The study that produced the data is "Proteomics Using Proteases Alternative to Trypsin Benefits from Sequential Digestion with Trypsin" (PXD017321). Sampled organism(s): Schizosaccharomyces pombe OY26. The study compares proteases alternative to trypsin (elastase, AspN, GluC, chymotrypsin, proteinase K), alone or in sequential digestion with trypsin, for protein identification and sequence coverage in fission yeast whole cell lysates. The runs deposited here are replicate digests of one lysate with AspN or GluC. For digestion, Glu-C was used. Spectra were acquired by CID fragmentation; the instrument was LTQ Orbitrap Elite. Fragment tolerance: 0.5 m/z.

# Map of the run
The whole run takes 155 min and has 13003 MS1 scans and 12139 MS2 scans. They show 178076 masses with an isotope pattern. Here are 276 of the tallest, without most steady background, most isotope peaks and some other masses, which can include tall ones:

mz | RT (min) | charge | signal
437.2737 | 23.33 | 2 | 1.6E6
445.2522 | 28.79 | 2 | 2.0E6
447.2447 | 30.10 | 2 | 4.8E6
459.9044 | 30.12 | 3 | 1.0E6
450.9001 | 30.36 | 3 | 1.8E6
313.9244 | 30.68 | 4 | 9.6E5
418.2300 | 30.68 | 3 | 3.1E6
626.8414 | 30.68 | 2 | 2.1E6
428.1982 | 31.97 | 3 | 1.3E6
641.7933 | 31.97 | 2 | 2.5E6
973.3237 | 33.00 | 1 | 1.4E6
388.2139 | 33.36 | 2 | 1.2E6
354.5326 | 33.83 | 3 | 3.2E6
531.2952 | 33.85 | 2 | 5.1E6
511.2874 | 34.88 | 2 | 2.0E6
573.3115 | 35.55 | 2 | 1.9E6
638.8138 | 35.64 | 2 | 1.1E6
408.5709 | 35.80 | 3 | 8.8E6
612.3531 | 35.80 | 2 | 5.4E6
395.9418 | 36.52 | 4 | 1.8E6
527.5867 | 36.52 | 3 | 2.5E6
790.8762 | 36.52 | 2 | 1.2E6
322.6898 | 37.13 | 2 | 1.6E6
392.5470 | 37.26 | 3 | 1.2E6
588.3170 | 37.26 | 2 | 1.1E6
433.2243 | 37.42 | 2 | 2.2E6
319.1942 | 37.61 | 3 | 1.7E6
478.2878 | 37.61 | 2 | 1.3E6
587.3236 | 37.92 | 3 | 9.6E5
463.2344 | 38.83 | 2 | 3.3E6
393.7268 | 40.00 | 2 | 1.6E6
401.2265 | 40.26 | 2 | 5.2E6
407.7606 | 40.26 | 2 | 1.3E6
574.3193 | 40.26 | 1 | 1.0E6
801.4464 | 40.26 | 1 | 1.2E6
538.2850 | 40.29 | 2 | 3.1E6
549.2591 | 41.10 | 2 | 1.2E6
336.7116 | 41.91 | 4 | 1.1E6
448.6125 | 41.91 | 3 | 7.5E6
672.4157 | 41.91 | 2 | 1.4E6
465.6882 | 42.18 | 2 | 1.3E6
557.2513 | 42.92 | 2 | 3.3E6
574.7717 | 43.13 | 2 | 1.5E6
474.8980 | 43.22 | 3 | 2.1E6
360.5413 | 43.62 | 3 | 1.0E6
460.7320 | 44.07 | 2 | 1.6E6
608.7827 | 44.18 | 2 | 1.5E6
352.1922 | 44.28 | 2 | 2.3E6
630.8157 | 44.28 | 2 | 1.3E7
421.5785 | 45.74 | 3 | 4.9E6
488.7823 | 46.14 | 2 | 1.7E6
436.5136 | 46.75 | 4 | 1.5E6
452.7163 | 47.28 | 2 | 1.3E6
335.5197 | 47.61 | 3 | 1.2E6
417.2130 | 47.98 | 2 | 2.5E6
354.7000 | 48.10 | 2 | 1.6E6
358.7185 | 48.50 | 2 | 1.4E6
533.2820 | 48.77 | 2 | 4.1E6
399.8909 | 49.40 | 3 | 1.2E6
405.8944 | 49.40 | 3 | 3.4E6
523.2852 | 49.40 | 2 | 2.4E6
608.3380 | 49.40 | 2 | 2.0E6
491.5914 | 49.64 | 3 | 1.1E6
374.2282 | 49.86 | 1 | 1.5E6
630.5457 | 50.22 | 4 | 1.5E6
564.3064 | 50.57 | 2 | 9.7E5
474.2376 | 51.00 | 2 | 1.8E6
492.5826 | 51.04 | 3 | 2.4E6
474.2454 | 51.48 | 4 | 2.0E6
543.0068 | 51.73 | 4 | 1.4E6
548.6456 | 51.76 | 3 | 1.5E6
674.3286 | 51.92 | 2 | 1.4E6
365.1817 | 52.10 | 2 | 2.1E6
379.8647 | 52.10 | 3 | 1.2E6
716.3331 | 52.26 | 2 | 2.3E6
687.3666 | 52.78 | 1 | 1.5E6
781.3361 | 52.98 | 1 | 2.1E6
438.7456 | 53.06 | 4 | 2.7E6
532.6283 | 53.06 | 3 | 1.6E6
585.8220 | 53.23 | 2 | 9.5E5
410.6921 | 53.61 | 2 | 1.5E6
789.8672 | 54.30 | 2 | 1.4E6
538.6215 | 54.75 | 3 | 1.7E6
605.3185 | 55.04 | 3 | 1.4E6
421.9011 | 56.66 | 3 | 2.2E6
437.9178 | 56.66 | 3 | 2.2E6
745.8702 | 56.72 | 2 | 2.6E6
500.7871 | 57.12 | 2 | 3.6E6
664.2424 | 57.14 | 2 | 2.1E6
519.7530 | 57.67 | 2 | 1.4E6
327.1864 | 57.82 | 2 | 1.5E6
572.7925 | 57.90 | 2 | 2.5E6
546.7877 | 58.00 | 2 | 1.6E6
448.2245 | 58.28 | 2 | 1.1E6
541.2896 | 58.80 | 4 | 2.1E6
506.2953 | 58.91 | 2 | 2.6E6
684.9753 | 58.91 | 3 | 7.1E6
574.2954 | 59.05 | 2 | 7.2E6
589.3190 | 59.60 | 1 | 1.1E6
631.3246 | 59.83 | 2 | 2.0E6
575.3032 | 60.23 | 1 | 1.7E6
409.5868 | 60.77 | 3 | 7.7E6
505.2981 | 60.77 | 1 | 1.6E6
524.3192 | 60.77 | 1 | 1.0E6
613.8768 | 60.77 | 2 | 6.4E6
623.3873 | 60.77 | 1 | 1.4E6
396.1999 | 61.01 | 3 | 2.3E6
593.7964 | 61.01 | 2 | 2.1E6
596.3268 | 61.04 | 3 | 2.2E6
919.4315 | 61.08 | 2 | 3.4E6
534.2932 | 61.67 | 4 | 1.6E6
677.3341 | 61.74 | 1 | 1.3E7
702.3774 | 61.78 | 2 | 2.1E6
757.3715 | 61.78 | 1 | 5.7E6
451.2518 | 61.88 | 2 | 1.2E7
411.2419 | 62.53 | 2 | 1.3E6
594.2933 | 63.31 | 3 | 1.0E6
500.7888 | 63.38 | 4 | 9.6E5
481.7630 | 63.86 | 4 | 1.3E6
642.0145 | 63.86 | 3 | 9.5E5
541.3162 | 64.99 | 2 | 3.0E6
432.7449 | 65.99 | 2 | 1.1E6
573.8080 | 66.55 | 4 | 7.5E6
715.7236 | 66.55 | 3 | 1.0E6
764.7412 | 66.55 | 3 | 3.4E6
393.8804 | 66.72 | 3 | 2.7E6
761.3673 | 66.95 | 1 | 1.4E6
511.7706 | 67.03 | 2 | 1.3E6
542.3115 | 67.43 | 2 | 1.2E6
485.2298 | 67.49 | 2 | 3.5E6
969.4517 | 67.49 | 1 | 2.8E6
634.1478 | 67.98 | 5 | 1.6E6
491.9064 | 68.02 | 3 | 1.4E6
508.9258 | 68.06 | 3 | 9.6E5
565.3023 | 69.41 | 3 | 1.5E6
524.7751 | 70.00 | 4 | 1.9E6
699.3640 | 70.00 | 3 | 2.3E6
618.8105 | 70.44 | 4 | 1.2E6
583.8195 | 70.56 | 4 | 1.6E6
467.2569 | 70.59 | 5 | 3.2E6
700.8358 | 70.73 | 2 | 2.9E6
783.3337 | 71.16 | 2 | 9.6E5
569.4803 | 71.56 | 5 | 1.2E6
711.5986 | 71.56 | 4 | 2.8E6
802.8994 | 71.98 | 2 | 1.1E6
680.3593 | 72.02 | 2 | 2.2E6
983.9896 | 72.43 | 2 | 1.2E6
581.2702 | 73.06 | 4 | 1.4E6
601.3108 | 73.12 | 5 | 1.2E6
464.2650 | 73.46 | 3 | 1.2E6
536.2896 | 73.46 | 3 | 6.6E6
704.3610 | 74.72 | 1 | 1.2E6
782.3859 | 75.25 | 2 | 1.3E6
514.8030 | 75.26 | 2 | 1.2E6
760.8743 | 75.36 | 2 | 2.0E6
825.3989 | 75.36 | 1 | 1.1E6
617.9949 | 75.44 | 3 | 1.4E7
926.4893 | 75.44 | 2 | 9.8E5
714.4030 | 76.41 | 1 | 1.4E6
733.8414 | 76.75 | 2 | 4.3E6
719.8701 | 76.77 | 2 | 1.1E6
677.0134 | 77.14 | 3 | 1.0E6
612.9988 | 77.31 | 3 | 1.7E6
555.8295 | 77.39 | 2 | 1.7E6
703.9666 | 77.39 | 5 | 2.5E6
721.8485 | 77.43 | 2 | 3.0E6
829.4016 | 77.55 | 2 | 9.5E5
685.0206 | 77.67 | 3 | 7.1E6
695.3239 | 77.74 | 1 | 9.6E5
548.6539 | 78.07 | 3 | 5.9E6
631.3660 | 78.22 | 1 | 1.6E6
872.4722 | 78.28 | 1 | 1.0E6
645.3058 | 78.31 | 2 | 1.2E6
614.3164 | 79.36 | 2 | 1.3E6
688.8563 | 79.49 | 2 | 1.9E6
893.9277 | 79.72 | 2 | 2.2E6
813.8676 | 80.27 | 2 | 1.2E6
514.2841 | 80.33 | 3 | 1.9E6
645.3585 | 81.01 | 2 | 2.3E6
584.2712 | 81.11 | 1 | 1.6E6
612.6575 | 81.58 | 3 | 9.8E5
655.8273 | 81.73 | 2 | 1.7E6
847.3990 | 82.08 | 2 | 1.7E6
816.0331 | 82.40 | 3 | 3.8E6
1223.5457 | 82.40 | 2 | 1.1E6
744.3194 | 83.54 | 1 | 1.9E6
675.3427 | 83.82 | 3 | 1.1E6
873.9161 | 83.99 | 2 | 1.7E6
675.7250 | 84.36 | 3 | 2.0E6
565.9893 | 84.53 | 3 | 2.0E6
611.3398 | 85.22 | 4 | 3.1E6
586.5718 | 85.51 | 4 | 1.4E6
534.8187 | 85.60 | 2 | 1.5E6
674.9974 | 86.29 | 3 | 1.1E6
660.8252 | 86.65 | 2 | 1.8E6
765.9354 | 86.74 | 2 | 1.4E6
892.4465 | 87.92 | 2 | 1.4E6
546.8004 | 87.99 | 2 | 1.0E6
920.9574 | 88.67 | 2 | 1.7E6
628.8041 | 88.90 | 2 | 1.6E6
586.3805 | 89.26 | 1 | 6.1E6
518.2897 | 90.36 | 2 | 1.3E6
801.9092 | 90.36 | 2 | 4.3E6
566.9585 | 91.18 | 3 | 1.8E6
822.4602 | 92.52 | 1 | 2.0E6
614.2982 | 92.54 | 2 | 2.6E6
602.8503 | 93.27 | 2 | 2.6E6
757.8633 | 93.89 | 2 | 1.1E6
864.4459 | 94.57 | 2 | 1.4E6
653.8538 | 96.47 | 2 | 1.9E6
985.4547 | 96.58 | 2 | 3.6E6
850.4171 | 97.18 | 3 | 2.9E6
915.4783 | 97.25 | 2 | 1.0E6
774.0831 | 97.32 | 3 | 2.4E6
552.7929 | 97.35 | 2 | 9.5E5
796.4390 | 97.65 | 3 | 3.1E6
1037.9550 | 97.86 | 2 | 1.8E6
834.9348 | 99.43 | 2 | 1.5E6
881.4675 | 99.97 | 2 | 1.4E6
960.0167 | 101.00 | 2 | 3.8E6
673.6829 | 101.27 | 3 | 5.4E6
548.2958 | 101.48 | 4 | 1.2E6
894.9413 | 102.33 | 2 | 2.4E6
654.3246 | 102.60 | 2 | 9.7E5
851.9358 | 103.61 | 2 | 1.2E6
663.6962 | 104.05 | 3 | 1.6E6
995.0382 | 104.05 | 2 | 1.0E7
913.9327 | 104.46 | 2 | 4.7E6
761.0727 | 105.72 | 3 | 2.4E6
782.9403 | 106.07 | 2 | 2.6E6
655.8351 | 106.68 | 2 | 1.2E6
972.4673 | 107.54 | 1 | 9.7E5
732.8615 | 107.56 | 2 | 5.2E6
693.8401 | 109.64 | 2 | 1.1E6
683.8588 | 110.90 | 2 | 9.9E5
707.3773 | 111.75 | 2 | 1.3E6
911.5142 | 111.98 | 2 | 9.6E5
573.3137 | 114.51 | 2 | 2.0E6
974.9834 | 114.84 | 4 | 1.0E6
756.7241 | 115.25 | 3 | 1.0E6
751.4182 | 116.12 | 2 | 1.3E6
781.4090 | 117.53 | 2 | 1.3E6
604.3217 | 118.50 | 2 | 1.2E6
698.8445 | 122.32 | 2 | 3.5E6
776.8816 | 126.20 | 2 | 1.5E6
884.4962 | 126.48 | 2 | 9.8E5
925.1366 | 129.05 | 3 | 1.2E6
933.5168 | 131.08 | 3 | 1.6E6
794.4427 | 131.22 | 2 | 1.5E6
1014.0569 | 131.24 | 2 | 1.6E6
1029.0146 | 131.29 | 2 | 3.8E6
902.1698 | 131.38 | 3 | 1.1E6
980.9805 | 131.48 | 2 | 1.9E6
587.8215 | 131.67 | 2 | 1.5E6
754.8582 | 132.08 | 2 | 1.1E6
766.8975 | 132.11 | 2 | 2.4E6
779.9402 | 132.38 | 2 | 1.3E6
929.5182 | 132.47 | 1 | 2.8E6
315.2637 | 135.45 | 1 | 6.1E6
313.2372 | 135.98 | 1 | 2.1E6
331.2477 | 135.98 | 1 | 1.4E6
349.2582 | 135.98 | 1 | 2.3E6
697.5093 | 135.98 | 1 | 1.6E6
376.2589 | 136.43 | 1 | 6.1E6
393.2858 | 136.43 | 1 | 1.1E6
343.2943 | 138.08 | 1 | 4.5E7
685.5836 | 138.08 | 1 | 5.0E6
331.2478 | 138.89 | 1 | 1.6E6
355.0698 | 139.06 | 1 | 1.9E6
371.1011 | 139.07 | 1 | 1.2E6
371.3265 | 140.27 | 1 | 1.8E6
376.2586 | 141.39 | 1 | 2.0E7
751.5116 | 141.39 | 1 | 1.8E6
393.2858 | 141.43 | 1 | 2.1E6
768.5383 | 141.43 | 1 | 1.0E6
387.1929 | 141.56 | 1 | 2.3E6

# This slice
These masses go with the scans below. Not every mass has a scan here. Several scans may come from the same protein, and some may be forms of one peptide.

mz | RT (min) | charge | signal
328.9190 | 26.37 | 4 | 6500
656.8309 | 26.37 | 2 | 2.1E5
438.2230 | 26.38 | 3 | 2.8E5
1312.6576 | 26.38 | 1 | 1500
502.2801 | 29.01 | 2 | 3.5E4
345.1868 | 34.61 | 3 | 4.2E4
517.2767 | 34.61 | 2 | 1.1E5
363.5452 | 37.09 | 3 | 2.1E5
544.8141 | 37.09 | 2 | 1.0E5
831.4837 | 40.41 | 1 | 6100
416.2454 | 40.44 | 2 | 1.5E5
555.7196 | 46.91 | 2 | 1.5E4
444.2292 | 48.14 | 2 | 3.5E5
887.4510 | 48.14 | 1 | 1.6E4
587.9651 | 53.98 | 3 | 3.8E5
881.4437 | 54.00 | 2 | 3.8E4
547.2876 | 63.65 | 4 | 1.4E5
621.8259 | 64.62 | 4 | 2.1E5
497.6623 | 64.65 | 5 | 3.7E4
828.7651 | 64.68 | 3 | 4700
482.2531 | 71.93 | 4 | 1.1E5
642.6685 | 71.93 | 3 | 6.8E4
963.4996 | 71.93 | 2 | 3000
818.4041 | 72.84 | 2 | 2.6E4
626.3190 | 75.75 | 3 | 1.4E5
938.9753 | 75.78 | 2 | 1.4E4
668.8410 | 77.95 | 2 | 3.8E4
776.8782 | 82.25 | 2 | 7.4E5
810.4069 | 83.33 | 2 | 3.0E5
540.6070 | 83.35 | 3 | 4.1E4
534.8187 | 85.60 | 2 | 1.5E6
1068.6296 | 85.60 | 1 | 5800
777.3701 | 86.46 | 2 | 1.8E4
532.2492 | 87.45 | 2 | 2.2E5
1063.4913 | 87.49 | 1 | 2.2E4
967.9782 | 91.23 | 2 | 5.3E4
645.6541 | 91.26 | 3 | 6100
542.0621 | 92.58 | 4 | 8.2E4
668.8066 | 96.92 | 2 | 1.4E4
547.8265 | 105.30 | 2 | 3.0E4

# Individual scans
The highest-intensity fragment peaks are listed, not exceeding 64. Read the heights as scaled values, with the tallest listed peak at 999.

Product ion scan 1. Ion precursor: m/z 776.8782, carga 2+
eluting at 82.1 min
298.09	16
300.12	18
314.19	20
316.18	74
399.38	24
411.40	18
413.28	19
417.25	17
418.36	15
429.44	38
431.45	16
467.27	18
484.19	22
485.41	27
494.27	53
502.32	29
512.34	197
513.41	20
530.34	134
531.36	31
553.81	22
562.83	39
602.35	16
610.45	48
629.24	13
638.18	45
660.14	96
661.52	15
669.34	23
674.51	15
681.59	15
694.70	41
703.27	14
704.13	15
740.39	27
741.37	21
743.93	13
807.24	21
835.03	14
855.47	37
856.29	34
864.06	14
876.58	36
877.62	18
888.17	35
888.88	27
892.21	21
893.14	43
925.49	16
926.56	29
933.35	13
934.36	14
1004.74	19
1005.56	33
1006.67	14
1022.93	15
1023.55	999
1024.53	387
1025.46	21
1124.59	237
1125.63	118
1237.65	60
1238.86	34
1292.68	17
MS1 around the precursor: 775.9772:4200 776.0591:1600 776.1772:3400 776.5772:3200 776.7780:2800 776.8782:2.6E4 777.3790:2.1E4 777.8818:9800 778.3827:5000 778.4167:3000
Annotation:
- 316.18: b3
- 429.44: b4
- 494.27: y4-H2O
- 502.32: a5
- 512.34: y4 or b5-H2O
- 530.34: b5
- 531.36: b5 13C
- 553.81: y10-H2O++
- 562.83: y10++
- 660.14: y12-H2O++
- 740.39: y6
- 855.47: y7
- 926.56: y8
- 1005.56: y9-H2O
- 1006.67: y9-H2O 13C
- 1023.55: y9
- 1024.53: y9 13C
- 1124.59: y10
- 1125.63: y10 13C
- 1237.65: y11
- 1292.68: b12
Sequences that fit:
* SEVLTPADDINHIE | 99%
From: Probable pyridoxal 5'-phosphate synthase subunit PDX1 (snz1, O14027)

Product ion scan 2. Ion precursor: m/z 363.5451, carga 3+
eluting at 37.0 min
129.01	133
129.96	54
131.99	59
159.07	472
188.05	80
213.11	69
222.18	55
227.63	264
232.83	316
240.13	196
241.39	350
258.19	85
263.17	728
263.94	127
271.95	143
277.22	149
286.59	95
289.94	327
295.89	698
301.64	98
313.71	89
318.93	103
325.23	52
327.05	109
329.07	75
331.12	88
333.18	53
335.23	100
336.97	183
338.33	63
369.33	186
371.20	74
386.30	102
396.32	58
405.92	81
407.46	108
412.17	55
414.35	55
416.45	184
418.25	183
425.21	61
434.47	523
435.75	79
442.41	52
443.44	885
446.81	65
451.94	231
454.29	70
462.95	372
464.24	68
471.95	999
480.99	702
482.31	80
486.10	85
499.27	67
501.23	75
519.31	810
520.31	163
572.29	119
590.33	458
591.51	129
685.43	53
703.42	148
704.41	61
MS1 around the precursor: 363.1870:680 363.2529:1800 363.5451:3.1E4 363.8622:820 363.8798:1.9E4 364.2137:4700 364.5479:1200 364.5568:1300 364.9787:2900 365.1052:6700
Annotation:
- 159.07: Imm-W
- 240.13: b2-H2O
- 258.19: b2
- 295.89: y5++
- 369.33: b3-NH3
- 386.30: b3
- 414.35: b7++
- 416.45: y7++
- 418.25: y3
- 480.99: y8++
- 499.27: b4
- 519.31: y4
- 520.31: y4 13C
- 590.33: y5
- 591.51: y5 13C
- 685.43: y6-H2O
- 703.42: y6
- 704.41: y6 13C
Sequences that fit:
* KEKLATRGW | 99%
From: Probable pyridoxal 5'-phosphate synthase subunit PDX1 (snz1, O14027)

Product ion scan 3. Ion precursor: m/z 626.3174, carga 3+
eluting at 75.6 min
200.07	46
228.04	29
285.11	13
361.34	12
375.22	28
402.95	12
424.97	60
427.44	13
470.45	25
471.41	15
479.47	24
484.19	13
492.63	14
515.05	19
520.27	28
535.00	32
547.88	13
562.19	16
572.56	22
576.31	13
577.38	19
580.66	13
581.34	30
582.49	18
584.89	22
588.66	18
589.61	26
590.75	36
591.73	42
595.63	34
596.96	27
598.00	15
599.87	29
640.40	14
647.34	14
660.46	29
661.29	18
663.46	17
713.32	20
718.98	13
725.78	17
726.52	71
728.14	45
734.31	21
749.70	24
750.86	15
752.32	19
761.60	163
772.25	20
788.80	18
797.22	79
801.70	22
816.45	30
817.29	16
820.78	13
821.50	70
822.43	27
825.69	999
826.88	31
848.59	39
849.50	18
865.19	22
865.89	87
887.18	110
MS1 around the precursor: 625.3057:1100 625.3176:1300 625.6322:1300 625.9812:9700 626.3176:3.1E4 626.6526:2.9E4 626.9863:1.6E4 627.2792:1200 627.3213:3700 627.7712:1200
Annotation:
- 200.07: a2
- 228.04: b2
- 479.47: b10++
- 660.46: y12++
- 734.31: y6
- 761.60: y14++
- 821.50: y7
- 822.43: y7 13C
- 825.69: y16++
- 865.89: b17++
Sequences that fit:
* NLGAAMVGRSVSSLEEKE | 99%
From: Probable pyridoxal 5'-phosphate synthase subunit PDX1 (snz1, O14027)

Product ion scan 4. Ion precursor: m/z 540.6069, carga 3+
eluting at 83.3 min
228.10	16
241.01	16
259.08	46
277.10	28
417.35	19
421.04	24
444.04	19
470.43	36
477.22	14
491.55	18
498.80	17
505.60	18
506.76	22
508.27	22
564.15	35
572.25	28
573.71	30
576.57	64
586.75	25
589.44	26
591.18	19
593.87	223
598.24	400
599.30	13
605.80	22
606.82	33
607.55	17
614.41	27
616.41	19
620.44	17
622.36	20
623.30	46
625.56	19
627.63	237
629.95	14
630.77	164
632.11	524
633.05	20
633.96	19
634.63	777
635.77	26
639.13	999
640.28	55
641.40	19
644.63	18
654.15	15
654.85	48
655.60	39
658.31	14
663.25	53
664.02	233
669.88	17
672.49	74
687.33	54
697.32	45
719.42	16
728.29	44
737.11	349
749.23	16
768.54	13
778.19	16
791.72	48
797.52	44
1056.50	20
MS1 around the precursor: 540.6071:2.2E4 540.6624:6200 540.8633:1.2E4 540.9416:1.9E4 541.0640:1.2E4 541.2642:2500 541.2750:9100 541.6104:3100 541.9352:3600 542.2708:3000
Annotation:
- 259.08: y2-H2O
- 277.10: y2
- 564.15: y5
- 572.25: b12++
- 663.25: y6
- 672.49: b14++
- 737.11: b15++
- 1056.50: b11
Sequences that fit:
* NLGAAMVGRSVSSLEE | 90%
From: Probable pyridoxal 5'-phosphate synthase subunit PDX1 (snz1, O14027)

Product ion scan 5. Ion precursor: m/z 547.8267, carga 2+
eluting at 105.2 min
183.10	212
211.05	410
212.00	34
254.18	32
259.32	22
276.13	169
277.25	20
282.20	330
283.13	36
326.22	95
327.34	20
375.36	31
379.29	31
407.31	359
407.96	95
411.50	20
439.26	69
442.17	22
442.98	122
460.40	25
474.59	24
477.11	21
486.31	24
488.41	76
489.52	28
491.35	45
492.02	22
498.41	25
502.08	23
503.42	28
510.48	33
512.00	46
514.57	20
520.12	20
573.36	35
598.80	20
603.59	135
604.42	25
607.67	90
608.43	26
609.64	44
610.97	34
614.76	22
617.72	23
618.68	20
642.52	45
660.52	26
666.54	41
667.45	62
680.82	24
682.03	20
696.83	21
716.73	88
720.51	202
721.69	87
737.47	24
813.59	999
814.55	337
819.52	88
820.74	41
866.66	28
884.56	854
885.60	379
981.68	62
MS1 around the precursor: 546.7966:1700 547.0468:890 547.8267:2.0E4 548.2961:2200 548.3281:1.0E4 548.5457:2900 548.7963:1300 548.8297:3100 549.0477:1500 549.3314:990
Annotation: -
Sequences that fit: not identified

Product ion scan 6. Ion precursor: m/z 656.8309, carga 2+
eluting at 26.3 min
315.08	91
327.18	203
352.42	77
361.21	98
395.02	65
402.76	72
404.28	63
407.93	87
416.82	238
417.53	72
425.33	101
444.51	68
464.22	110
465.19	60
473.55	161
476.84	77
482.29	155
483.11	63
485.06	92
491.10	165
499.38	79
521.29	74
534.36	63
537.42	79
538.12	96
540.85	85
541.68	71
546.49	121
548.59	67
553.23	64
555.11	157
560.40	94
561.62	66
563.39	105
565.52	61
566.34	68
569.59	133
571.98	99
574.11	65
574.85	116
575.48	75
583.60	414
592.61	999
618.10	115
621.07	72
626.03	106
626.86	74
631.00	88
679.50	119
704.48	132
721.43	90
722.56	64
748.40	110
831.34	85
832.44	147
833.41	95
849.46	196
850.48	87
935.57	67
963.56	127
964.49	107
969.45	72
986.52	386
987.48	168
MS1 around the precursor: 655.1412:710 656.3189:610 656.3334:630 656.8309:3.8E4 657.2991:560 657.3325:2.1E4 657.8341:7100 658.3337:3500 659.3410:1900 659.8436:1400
Annotation:
- 327.18: b3
- 425.33: y7++ or b7++
- 464.22: y4 or b4
- 537.42: a5
- 571.98: y9++
- 583.60: b10++
- 704.48: b6-NH3
- 721.43: b6
- 748.40: y6
- 832.44: y7-NH3 or b7-NH3
- 849.46: y7
- 850.48: y7 13C
- 963.56: b8-NH3
- 969.45: y8-NH3
- 986.52: y8
- 987.48: y8 13C
Sequences that fit:
* AVRHTRQMQGE | 99%
From: Probable pyridoxal 5'-phosphate synthase subunit PDX1 (snz1, O14027)

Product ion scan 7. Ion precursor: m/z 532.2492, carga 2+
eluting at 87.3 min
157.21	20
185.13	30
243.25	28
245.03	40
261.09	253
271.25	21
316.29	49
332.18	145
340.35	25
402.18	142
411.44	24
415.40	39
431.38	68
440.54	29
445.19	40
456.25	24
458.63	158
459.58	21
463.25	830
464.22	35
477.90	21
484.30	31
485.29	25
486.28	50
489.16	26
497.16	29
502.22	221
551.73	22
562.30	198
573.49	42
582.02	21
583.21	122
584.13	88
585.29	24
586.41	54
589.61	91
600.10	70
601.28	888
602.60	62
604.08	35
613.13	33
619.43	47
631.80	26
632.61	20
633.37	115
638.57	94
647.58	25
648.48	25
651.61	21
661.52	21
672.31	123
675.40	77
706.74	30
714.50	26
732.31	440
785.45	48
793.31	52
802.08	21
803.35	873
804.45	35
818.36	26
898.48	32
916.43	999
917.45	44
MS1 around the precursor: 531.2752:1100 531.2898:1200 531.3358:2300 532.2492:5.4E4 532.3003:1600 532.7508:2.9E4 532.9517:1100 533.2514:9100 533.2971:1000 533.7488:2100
Annotation:
- 261.09: y2
- 271.25: b4
- 332.18: y3
- 445.19: y4-H2O
- 463.25: y4
- 464.22: y4 13C
- 484.30: b6-H2O
- 502.22: b6
- 562.30: y5
- 583.21: b7-H2O
- 601.28: b7
- 633.37: y6
- 732.31: b8
- 793.31: y7
- 803.35: b9
- 804.45: b9 13C
- 898.48: b10-H2O
- 916.43: b10
- 917.45: b10 13C
Sequences that fit:
* AAGAC(+57.02)AVMALE | 99%
From: Probable pyridoxal 5'-phosphate synthase subunit PDX1 (snz1, O14027)

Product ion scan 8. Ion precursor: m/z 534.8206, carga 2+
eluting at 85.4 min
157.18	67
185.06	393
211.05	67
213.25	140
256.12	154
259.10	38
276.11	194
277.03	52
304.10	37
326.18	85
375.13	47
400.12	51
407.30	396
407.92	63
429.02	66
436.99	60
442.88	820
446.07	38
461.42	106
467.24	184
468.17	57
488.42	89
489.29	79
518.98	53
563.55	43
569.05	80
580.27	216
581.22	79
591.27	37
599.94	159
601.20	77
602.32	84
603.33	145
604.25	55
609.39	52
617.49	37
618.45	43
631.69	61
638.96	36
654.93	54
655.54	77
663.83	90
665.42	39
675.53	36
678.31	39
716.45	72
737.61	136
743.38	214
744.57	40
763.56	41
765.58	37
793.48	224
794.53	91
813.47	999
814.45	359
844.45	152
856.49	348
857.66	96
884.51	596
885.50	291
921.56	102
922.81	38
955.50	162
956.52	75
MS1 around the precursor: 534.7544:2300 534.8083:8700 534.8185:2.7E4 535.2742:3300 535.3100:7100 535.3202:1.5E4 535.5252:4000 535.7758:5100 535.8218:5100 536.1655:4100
Annotation:
- 157.18: a2
- 185.06: b2
- 256.12: b3
- 259.10: y2-NH3
- 276.11: y2
- 375.13: y3
- 407.30: y7++
- 442.88: y8++
- 461.42: b9++
- 488.42: y4
- 603.33: y5
- 604.25: y5 13C
- 716.45: y6
- 793.48: b8
- 794.53: b8 13C
- 813.47: y7
- 814.45: y7 13C
- 884.51: y8
- 885.50: y8 13C
- 921.56: b9
- 955.50: y9
- 956.52: y9 13C
Sequences that fit:
* IAAPIDLVKE | 99%
From: Probable pyridoxal 5'-phosphate synthase subunit PDX1 (snz1, O14027)

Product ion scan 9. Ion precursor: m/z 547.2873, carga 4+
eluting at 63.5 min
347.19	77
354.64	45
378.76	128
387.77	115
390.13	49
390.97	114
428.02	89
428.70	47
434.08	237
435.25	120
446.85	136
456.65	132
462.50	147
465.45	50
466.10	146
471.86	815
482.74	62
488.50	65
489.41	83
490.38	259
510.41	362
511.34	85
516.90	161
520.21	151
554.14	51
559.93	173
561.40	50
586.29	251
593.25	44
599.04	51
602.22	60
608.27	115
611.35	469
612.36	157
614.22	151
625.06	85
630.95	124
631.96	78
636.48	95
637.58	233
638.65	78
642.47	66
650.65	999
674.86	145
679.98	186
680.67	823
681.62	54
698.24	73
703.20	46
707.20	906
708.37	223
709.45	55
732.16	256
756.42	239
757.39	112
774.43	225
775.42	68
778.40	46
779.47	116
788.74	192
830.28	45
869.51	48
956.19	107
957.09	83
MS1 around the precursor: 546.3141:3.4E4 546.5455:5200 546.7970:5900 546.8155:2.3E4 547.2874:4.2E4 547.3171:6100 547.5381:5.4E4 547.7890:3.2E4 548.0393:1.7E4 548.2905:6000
Annotation:
- 347.19: y3
- 387.77: y6++
- 471.86: b12+++
- 510.41: y4
- 511.34: y4 13C
- 559.93: b14+++
- 593.25: y5-H2O
- 611.35: y5
- 612.36: y5 13C
- 636.48: b5-NH3
- 650.65: b11++
- 680.67: b17+++
- 707.20: b12++
- 756.42: y6-H2O
- 757.39: y6-H2O 13C
- 774.43: y6
- 775.42: y6 13C
- 788.74: b13++
- 869.51: y7-H2O
- 956.19: b16++
Sequences that fit:
* LRRVKSMSPDELYTYAKE | 99%
From: Probable pyridoxal 5'-phosphate synthase subunit PDX1 (snz1, O14027)

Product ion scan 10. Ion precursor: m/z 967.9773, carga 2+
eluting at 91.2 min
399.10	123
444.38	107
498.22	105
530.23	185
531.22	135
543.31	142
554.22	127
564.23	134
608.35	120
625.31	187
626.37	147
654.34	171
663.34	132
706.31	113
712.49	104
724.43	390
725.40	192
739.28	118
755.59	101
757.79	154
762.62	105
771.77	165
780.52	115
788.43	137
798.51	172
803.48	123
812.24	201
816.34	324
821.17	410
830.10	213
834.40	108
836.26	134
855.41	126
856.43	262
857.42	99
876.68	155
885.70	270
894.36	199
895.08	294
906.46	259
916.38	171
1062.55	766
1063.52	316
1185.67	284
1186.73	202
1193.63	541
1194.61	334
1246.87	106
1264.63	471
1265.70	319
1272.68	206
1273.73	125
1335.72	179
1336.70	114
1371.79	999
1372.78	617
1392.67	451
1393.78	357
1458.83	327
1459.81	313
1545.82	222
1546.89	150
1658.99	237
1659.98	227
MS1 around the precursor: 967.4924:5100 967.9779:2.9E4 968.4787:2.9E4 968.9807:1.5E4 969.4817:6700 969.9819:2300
Relative to scan 4, this peptide measures about 315.14 Da heavier. Recurring here: scan 4's y5 and y6. Moved by the same mass, divided by the ion's charge: that scan's b11 to 1371.79 (b14 here), b14++ to 830.10 (b17++ here).
Annotation:
- 543.31: b5
- 564.23: y5
- 654.34: b7-NH3
- 663.34: y6
- 724.43: b8-H2O
- 830.10: b17++
- 855.41: b9-H2O
- 856.43: b9-NH3
- 857.42: b9-NH3 13C
- 906.46: y8
- 1062.55: y10
- 1063.52: y10 13C
- 1185.67: b12
- 1186.73: b12 13C
- 1193.63: y11
- 1194.61: y11 13C
- 1264.63: y12
- 1265.70: y12 13C
- 1272.68: b13
- 1273.73: b13 13C
- 1335.72: y13
- 1336.70: y13 13C
- 1371.79: b14
- 1372.78: b14 13C
- 1392.67: y14
- 1393.78: y14 13C
- 1458.83: b15
- 1459.81: b15 13C
- 1545.82: b16
- 1546.89: b16 13C
- 1658.99: b17
- 1659.98: b17 13C
Sequences that fit:
* VSENLGAAMVGRSVSSLEE | 99%
From: Probable pyridoxal 5'-phosphate synthase subunit PDX1 (snz1, O14027)

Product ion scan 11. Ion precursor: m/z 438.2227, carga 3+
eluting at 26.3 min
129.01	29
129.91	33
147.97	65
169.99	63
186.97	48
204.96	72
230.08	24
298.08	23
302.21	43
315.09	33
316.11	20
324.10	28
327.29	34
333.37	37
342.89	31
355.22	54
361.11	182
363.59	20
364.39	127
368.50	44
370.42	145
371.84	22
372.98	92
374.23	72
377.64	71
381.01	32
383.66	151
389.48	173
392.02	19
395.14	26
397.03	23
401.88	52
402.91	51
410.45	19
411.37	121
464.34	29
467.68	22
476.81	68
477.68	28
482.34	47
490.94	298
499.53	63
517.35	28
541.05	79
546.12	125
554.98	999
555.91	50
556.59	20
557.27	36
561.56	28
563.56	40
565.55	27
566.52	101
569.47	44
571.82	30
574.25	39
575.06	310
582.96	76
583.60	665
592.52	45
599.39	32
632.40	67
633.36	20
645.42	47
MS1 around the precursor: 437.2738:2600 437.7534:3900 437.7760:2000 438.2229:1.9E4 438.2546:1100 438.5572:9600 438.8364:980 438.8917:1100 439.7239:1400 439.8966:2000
Annotation:
- 147.97: y1
- 327.29: b3
- 361.11: b6++
- 370.42: b9+++
- 389.48: b10+++
- 490.94: b8++
- 554.98: b9++
- 583.60: b10++
Sequences that fit:
* AVRHTRQMQGE | 99%
From: Probable pyridoxal 5'-phosphate synthase subunit PDX1 (snz1, O14027)

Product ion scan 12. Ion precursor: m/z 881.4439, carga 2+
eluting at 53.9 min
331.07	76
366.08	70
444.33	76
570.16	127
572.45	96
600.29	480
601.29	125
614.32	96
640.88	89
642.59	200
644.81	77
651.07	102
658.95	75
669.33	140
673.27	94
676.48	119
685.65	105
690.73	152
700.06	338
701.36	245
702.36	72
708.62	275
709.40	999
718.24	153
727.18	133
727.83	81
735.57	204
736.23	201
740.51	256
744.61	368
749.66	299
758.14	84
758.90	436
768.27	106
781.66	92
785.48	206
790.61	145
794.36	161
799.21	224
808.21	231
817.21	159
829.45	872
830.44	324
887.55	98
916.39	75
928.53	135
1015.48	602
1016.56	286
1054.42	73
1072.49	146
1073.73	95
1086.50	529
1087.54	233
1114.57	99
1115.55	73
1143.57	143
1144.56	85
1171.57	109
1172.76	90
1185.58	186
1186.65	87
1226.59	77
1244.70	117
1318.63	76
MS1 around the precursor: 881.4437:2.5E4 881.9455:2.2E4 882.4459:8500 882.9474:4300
Annotation:
- 331.07: b4
- 444.33: b5
- 600.29: b6
- 673.27: a7
- 701.36: b7
- 702.36: b7 13C
- 829.45: b8
- 830.44: b8 13C
- 916.39: y10-NH3
- 1015.48: b10
- 1016.56: b10 13C
- 1086.50: b11
- 1087.54: b11 13C
- 1143.57: b12
- 1226.59: b13-H2O
- 1244.70: b13
- 1318.63: y13
Sequences that fit:
* GAAMIRTKGEAGTGDVVE | 99%
From: Probable pyridoxal 5'-phosphate synthase subunit PDX1 (snz1, O14027)

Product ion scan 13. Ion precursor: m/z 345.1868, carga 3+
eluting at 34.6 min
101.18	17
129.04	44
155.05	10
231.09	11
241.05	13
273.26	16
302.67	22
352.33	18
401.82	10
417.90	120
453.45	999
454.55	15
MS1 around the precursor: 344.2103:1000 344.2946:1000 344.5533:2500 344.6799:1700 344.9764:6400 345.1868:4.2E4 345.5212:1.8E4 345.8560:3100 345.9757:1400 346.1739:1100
Annotation:
- 129.04: b2
- 302.67: y8+++
- 417.90: y7++
- 453.45: y8++
Sequences that fit:
* GAAMIRTKGE | 90%
From: Probable pyridoxal 5'-phosphate synthase subunit PDX1 (snz1, O14027)

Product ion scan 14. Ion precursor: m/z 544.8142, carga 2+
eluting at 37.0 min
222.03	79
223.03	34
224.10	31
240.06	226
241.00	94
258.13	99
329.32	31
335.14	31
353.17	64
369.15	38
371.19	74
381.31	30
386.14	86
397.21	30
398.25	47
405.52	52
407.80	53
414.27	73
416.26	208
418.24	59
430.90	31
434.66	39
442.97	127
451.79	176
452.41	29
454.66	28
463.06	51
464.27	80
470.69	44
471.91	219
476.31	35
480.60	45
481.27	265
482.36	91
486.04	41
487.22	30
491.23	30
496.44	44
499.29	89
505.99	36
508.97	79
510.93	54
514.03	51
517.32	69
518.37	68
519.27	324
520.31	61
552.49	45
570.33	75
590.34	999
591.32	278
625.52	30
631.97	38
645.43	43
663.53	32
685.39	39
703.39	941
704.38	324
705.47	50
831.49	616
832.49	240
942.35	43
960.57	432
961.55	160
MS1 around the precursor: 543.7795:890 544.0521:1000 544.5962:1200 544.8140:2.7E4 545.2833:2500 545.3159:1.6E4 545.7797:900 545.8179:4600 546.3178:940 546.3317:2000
The same neutral mass as scan 2, in a different charge state and at about the same time. Recurring here: that scan's b2, b3, b4, y3, y4, y5, y6 and y7++.
Annotation:
- 240.06: b2-H2O
- 258.13: b2
- 369.15: b3-NH3
- 386.14: b3
- 416.26: y7++
- 418.24: y3
- 442.97: b8++
- 471.91: y8-H2O++
- 481.27: b4-H2O
- 482.36: b4-H2O 13C
- 499.29: b4
- 519.27: y4
- 520.31: y4 13C
- 570.33: b5
- 590.34: y5
- 591.32: y5 13C
- 685.39: y6-H2O
- 703.39: y6
- 704.38: y6 13C
- 831.49: y7
- 832.49: y7 13C
- 960.57: y8
- 961.55: y8 13C
Sequences that fit:
* KEKLATRGW | 99%
From: Probable pyridoxal 5'-phosphate synthase subunit PDX1 (snz1, O14027)

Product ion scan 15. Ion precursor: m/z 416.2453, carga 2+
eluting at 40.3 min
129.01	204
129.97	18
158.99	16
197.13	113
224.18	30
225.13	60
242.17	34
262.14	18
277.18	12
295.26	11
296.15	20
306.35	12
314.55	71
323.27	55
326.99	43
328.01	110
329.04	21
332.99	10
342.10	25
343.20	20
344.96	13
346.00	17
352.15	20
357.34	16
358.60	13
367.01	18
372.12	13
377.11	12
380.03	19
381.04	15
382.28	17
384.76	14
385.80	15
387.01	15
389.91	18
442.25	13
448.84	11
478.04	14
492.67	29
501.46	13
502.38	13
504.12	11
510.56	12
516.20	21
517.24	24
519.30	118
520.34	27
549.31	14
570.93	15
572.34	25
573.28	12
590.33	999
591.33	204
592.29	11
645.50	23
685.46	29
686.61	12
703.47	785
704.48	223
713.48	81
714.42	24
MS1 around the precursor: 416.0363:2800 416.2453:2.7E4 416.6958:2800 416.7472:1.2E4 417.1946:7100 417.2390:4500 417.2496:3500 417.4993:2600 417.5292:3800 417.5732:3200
Against scan 2, this peptide measures about 257.14 Da lighter. The peaks in common include scan 2's y4, y5 and y6. Moved by the same mass, divided by the ion's charge: scan 2's b4 to 242.17 (b2 here), y8++ to 352.15 (y6++ here).
Annotation:
- 224.18: b2-H2O
- 225.13: b2-NH3
- 242.17: b2
- 352.15: y6++
- 519.30: y4
- 520.34: y4 13C
- 572.34: y5-H2O
- 573.28: y5-H2O 13C
- 590.33: y5
- 591.33: y5 13C
- 685.46: y6-H2O
- 686.61: y6-H2O 13C
- 703.47: y6
- 704.48: y6 13C
Sequences that fit:
* KLATRGW | 99%
From: Probable pyridoxal 5'-phosphate synthase subunit PDX1 (snz1, O14027)

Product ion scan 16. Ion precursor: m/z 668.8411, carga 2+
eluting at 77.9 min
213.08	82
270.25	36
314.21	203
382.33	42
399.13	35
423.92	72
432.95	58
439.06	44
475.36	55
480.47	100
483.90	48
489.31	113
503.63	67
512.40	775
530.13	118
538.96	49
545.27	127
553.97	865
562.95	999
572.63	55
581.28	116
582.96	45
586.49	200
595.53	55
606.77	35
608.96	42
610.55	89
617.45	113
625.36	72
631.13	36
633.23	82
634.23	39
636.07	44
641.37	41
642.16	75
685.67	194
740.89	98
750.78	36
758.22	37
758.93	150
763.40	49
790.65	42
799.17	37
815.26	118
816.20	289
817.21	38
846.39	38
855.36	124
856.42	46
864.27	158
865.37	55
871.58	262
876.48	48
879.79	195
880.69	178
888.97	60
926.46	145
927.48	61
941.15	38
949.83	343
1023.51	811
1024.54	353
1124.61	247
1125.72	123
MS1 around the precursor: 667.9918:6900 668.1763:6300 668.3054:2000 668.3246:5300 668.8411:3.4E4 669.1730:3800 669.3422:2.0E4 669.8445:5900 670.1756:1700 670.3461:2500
Relative to scan 1, the neutral mass is about 216.07 Da lighter. Shared peaks include that scan's y7, y8, y9, y10 and y10++. Moved by the same mass: that scan's b4 to 213.08 (b2 here), b5 to 314.21 (b3 here).
Annotation:
- 213.08: b2
- 314.21: b3
- 512.40: y4 or y9++
- 553.97: y10-H2O++
- 562.95: y10++
- 610.55: y11-H2O++
- 625.36: y5
- 855.36: y7
- 856.42: y7 13C
- 926.46: y8
- 927.48: y8 13C
- 1023.51: y9
- 1024.54: y9 13C
- 1124.61: y10
- 1125.72: y10 13C
Sequences that fit:
* VLTPADDINHIE | 99%
From: Probable pyridoxal 5'-phosphate synthase subunit PDX1 (snz1, O14027)

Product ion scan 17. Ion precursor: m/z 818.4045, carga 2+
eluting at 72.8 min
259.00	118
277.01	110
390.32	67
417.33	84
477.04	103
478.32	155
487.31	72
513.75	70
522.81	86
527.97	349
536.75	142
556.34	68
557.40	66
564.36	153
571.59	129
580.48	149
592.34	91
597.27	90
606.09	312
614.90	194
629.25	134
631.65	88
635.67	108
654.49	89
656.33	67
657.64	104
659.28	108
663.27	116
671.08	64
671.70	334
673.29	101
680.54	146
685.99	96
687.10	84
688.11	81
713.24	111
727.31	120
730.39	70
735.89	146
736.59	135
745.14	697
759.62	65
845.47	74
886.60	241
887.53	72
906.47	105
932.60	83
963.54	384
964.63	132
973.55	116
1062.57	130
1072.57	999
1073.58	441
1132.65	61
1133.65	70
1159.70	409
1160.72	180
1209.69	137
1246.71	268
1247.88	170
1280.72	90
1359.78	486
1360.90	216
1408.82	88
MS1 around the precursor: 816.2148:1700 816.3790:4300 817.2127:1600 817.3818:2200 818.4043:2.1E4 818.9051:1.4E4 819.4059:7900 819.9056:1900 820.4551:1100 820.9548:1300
Relative to scan 4, this peptide measures about 16.00 Da heavier. Shared peaks include scan 4's y5 and y6. Moved by the same mass, divided by the ion's charge: scan 4's b11 to 1072.57, b12++ to 580.48, b14++ to 680.54, b15++ to 745.14.
Annotation:
- 390.32: y3
- 487.31: b10++
- 556.34: b6-H2O
- 564.36: y5
- 580.48: b12++
- 656.33: b7-NH3
- 663.27: y6
- 673.29: b7
- 680.54: b14++
- 730.39: b8
- 745.14: b15++
- 886.60: b9
- 887.53: b9 13C
- 906.47: y8
- 963.54: y9
- 964.63: y9 13C
- 973.55: b10
- 1062.57: y10
- 1072.57: b11
- 1073.58: b11 13C
- 1159.70: b12
- 1160.72: b12 13C
- 1209.69: y11
- 1246.71: b13
- 1247.88: b13 13C
- 1280.72: y12
- 1359.78: b14
- 1360.90: b14 13C
- 1408.82: y14
Sequences that fit:
* NLGAAM(+15.99)VGRSVSSLEE | 99%
From: Probable pyridoxal 5'-phosphate synthase subunit PDX1 (snz1, O14027)

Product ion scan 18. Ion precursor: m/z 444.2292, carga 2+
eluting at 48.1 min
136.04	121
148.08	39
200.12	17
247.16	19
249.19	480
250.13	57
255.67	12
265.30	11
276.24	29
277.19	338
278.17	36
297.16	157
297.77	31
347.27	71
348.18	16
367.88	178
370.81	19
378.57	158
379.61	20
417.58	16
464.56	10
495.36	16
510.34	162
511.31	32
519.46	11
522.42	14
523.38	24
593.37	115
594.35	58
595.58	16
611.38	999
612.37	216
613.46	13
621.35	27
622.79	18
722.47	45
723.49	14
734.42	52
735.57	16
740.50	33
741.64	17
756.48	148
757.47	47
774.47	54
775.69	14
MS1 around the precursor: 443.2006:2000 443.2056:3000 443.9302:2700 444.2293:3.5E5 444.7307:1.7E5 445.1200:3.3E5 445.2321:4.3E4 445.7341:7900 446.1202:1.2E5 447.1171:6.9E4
Relative to scan 9, the neutral mass is about 1298.68 Da lighter. Recurring here: that scan's y3, y4, y5 and y6.
Annotation:
- 136.04: Imm-Y
- 148.08: y1
- 249.19: a2
- 276.24: y2
- 277.19: b2
- 297.16: y5-H2O++
- 347.27: y3
- 510.34: y4
- 511.31: y4 13C
- 523.38: b4-H2O
- 593.37: y5-H2O
- 611.38: y5
- 722.47: b6-H2O
- 740.50: b6
- 741.64: b6 13C
- 756.48: y6-H2O
- 774.47: y6
Sequences that fit:
* LYTYAKE | 99%
From: Probable pyridoxal 5'-phosphate synthase subunit PDX1 (snz1, O14027)

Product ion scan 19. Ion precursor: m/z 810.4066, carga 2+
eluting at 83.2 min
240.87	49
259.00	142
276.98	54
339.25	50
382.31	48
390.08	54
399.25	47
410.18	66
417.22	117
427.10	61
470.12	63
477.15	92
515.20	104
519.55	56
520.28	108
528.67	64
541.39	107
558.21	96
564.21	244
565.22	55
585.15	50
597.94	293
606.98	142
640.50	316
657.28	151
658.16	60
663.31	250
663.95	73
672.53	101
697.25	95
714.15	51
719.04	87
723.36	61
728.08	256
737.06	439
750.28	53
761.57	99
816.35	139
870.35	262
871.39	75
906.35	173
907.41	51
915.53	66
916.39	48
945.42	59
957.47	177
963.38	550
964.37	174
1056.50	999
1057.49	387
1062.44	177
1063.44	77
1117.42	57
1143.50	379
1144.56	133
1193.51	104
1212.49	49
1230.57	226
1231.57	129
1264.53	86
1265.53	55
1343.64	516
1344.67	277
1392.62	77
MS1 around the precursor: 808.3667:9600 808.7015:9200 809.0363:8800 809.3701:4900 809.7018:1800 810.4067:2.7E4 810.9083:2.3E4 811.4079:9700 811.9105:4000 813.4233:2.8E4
The same neutral mass as scan 4, at another charge and at about the same time. Shared peaks include that scan's b11, b14++, b15++, y2, y5 and y6.
Annotation:
- 259.00: y2-H2O
- 276.98: y2
- 339.25: b4-NH3
- 390.08: y3
- 399.25: a5
- 410.18: b5-NH3
- 427.10: b5
- 477.15: y4
- 558.21: b6
- 564.21: y5
- 565.22: y5 13C
- 657.28: b7
- 658.16: b7 13C
- 663.31: y6
- 672.53: b14++
- 697.25: b8-NH3
- 714.15: b8
- 737.06: b15++
- 750.28: y7
- 870.35: b9
- 871.39: b9 13C
- 906.35: y8
- 907.41: y8 13C
- 945.42: y9-H2O
- 957.47: b10
- 963.38: y9
- 964.37: y9 13C
- 1056.50: b11
- 1057.49: b11 13C
- 1062.44: y10
- 1063.44: y10 13C
- 1143.50: b12
- 1144.56: b12 13C
- 1193.51: y11
- 1212.49: b13-H2O
- 1230.57: b13
- 1231.57: b13 13C
- 1264.53: y12
- 1265.53: y12 13C
- 1343.64: b14
- 1344.67: b14 13C
- 1392.62: y14
Sequences that fit:
* NLGAAMVGRSVSSLEE | 99%
From: Probable pyridoxal 5'-phosphate synthase subunit PDX1 (snz1, O14027)

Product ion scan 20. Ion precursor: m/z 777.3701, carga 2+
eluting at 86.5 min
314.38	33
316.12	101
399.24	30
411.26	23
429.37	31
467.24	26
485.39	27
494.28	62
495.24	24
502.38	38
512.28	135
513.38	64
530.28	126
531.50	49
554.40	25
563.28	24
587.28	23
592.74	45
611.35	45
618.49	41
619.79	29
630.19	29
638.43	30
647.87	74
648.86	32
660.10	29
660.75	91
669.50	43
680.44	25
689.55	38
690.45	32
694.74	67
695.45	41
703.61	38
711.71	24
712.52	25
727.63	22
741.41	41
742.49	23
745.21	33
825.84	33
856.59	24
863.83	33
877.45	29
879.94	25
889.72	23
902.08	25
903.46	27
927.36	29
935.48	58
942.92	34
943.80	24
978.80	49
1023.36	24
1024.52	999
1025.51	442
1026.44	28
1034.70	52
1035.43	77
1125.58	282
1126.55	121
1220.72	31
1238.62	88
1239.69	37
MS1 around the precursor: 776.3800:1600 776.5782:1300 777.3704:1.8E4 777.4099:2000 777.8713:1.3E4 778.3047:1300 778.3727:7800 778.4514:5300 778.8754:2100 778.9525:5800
Compared with scan 1, this peptide measures about 0.98 Da heavier. Shared peaks include scan 1's b3, b4, b5 and y10++.
Annotation:
- 316.12: b3
- 411.26: b4-H2O
- 429.37: b4
- 502.38: a5
- 512.28: b5-H2O
- 530.28: b5
- 563.28: y10++
- 680.44: b7-H2O
- 741.41: y6
- 742.49: y6 13C
- 1024.52: y9
- 1025.51: y9 13C
- 1125.58: y10
- 1126.55: y10 13C
- 1220.72: y11-H2O
- 1238.62: y11
- 1239.69: y11 13C
Sequences that fit:
* SEVLTPADDIN(+0.98)HIE | 75%
From: Probable pyridoxal 5'-phosphate synthase subunit PDX1 (snz1, O14027), if the peptide is right

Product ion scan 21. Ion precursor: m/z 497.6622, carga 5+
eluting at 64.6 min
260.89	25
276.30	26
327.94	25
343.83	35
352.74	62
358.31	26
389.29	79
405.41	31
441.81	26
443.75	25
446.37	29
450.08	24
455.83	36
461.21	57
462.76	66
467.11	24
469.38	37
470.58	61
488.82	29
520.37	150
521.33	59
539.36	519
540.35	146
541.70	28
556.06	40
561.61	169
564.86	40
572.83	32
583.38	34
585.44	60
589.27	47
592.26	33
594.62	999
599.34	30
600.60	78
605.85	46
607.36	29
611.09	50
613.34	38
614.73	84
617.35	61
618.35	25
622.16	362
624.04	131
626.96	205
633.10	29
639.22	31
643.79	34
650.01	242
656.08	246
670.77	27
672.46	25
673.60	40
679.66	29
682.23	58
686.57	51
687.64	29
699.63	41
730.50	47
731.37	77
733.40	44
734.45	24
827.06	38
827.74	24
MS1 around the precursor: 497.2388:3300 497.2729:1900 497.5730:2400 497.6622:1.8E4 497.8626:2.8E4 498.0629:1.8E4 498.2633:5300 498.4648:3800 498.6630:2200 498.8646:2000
Annotation:
- 276.30: y2
- 389.29: y3
- 520.37: y4
- 539.36: b5
- 540.35: b5 13C
- 561.61: b11++
- 594.62: b17+++
- 607.36: y5
- 624.04: y11-H2O++
- 626.96: b18+++
- 656.08: b19+++
Sequences that fit:
* RVPADIRAQGGVARMSDPSMIKE | 99%
From: Probable pyridoxal 5'-phosphate synthase subunit PDX1 (snz1, O14027)

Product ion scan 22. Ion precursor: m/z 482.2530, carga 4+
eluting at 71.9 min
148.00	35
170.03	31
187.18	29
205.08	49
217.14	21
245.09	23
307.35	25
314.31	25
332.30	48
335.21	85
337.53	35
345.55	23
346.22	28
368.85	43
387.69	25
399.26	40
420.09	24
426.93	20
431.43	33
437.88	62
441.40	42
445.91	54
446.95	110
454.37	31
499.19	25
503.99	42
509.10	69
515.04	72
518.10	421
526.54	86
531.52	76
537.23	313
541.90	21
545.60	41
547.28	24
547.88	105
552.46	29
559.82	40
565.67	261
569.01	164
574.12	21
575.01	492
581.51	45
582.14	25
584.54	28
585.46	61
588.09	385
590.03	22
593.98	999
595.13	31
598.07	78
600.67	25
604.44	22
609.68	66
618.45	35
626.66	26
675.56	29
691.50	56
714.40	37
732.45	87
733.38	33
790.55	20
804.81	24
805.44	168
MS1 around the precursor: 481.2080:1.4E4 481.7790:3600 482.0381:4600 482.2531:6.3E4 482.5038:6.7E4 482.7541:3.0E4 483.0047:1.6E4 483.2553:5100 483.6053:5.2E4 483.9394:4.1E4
Annotation:
- 148.00: y1
- 205.08: y2
- 446.95: y8++
- 518.10: b9++
- 537.23: b14+++
- 575.01: b15+++
- 588.09: y5
- 593.98: b16+++
- 691.50: b6
- 732.45: y7
- 733.38: y7 13C
Sequences that fit:
* KSKFTVPFVC(+57.02)GSRNLGE | 99%
From: Probable pyridoxal 5'-phosphate synthase subunit PDX1 (snz1, O14027)

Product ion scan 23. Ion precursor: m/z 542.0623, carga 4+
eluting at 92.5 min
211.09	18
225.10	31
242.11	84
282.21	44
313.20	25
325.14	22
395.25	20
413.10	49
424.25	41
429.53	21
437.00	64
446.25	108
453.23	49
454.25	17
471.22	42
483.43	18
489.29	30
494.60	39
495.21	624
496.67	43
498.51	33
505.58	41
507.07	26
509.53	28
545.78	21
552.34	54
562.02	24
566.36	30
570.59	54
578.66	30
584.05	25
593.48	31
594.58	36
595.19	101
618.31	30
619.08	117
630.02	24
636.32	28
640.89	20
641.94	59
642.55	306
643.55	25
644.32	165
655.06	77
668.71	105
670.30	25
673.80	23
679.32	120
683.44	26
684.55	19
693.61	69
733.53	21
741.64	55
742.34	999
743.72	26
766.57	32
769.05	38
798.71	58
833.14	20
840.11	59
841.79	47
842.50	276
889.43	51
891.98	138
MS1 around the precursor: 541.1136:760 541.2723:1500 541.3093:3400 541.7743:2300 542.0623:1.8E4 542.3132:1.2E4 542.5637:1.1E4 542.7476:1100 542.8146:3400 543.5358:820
Annotation:
- 242.11: b2
- 313.20: b3
- 495.21: y13+++
- 552.34: b6-H2O
- 644.32: y11++
- 742.34: y13++
- 891.98: y16++
Sequences that fit:
* IQAAVSIPVMAKVRIGHFVE | 99%
From: Probable pyridoxal 5'-phosphate synthase subunit PDX1 (snz1, O14027)

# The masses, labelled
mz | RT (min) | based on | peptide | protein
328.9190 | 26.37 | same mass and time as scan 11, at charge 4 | AVRHTRQMQGE | snz1
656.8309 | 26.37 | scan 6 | AVRHTRQMQGE | snz1
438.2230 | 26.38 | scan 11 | AVRHTRQMQGE | snz1
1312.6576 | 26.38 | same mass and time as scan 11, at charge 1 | AVRHTRQMQGE | snz1
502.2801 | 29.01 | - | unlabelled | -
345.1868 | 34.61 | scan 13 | GAAMIRTKGE | snz1
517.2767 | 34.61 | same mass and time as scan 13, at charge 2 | GAAMIRTKGE | snz1
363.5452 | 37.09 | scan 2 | KEKLATRGW | snz1
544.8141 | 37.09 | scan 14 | KEKLATRGW | snz1
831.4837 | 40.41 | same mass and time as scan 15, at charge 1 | KLATRGW | snz1
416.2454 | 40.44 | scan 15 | KLATRGW | snz1
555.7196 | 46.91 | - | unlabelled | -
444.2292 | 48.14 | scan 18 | LYTYAKE | snz1
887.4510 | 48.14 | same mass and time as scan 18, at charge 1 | LYTYAKE | snz1
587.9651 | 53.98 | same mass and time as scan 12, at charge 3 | GAAMIRTKGEAGTGDVVE | snz1
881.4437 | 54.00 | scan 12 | GAAMIRTKGEAGTGDVVE | snz1
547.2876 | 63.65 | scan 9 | LRRVKSMSPDELYTYAKE | snz1
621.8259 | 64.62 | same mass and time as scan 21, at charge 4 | RVPADIRAQGGVARMSDPSMIKE | snz1
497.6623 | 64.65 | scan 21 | RVPADIRAQGGVARMSDPSMIKE | snz1
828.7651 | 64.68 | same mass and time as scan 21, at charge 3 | RVPADIRAQGGVARMSDPSMIKE | snz1
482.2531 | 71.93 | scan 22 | KSKFTVPFVC(+57.02)GSRNLGE | snz1
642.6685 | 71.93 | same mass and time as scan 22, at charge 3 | KSKFTVPFVC(+57.02)GSRNLGE | snz1
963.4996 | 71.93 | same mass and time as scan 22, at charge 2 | KSKFTVPFVC(+57.02)GSRNLGE | snz1
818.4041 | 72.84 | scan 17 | NLGAAM(+15.99)VGRSVSSLEE | snz1
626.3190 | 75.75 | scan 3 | NLGAAMVGRSVSSLEEKE | snz1
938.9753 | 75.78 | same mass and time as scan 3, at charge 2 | NLGAAMVGRSVSSLEEKE | snz1
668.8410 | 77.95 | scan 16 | VLTPADDINHIE | snz1
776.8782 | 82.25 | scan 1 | SEVLTPADDINHIE | snz1
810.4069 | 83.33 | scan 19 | NLGAAMVGRSVSSLEE | snz1
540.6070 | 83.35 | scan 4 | NLGAAMVGRSVSSLEE | snz1
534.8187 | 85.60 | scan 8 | IAAPIDLVKE | snz1
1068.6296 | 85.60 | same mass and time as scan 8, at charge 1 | IAAPIDLVKE | snz1
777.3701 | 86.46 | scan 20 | SEVLTPADDIN(+0.98)HIE (uncertain) | snz1, if the peptide is right
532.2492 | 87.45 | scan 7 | AAGAC(+57.02)AVMALE | snz1
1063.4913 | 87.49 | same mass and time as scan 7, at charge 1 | AAGAC(+57.02)AVMALE | snz1
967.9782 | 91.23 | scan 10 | VSENLGAAMVGRSVSSLEE | snz1
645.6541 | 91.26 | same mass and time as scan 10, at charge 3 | VSENLGAAMVGRSVSSLEE | snz1
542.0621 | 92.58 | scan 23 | IQAAVSIPVMAKVRIGHFVE | snz1
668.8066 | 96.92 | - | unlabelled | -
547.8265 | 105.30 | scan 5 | unlabelled | -

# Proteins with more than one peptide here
- Scans 1, 2, 3, 4, 6, 7, 8, 9, 10, 11, 12, 13, 14, 15, 16, 17, 18, 19, 21, 22 and 23: 17 peptides of Probable pyridoxal 5'-phosphate synthase subunit PDX1 (snz1, O14027). These scans cover residues 38-91, 106-136, 144-200 and 269-296 of its 296 residues. Scan 20 may belong here too.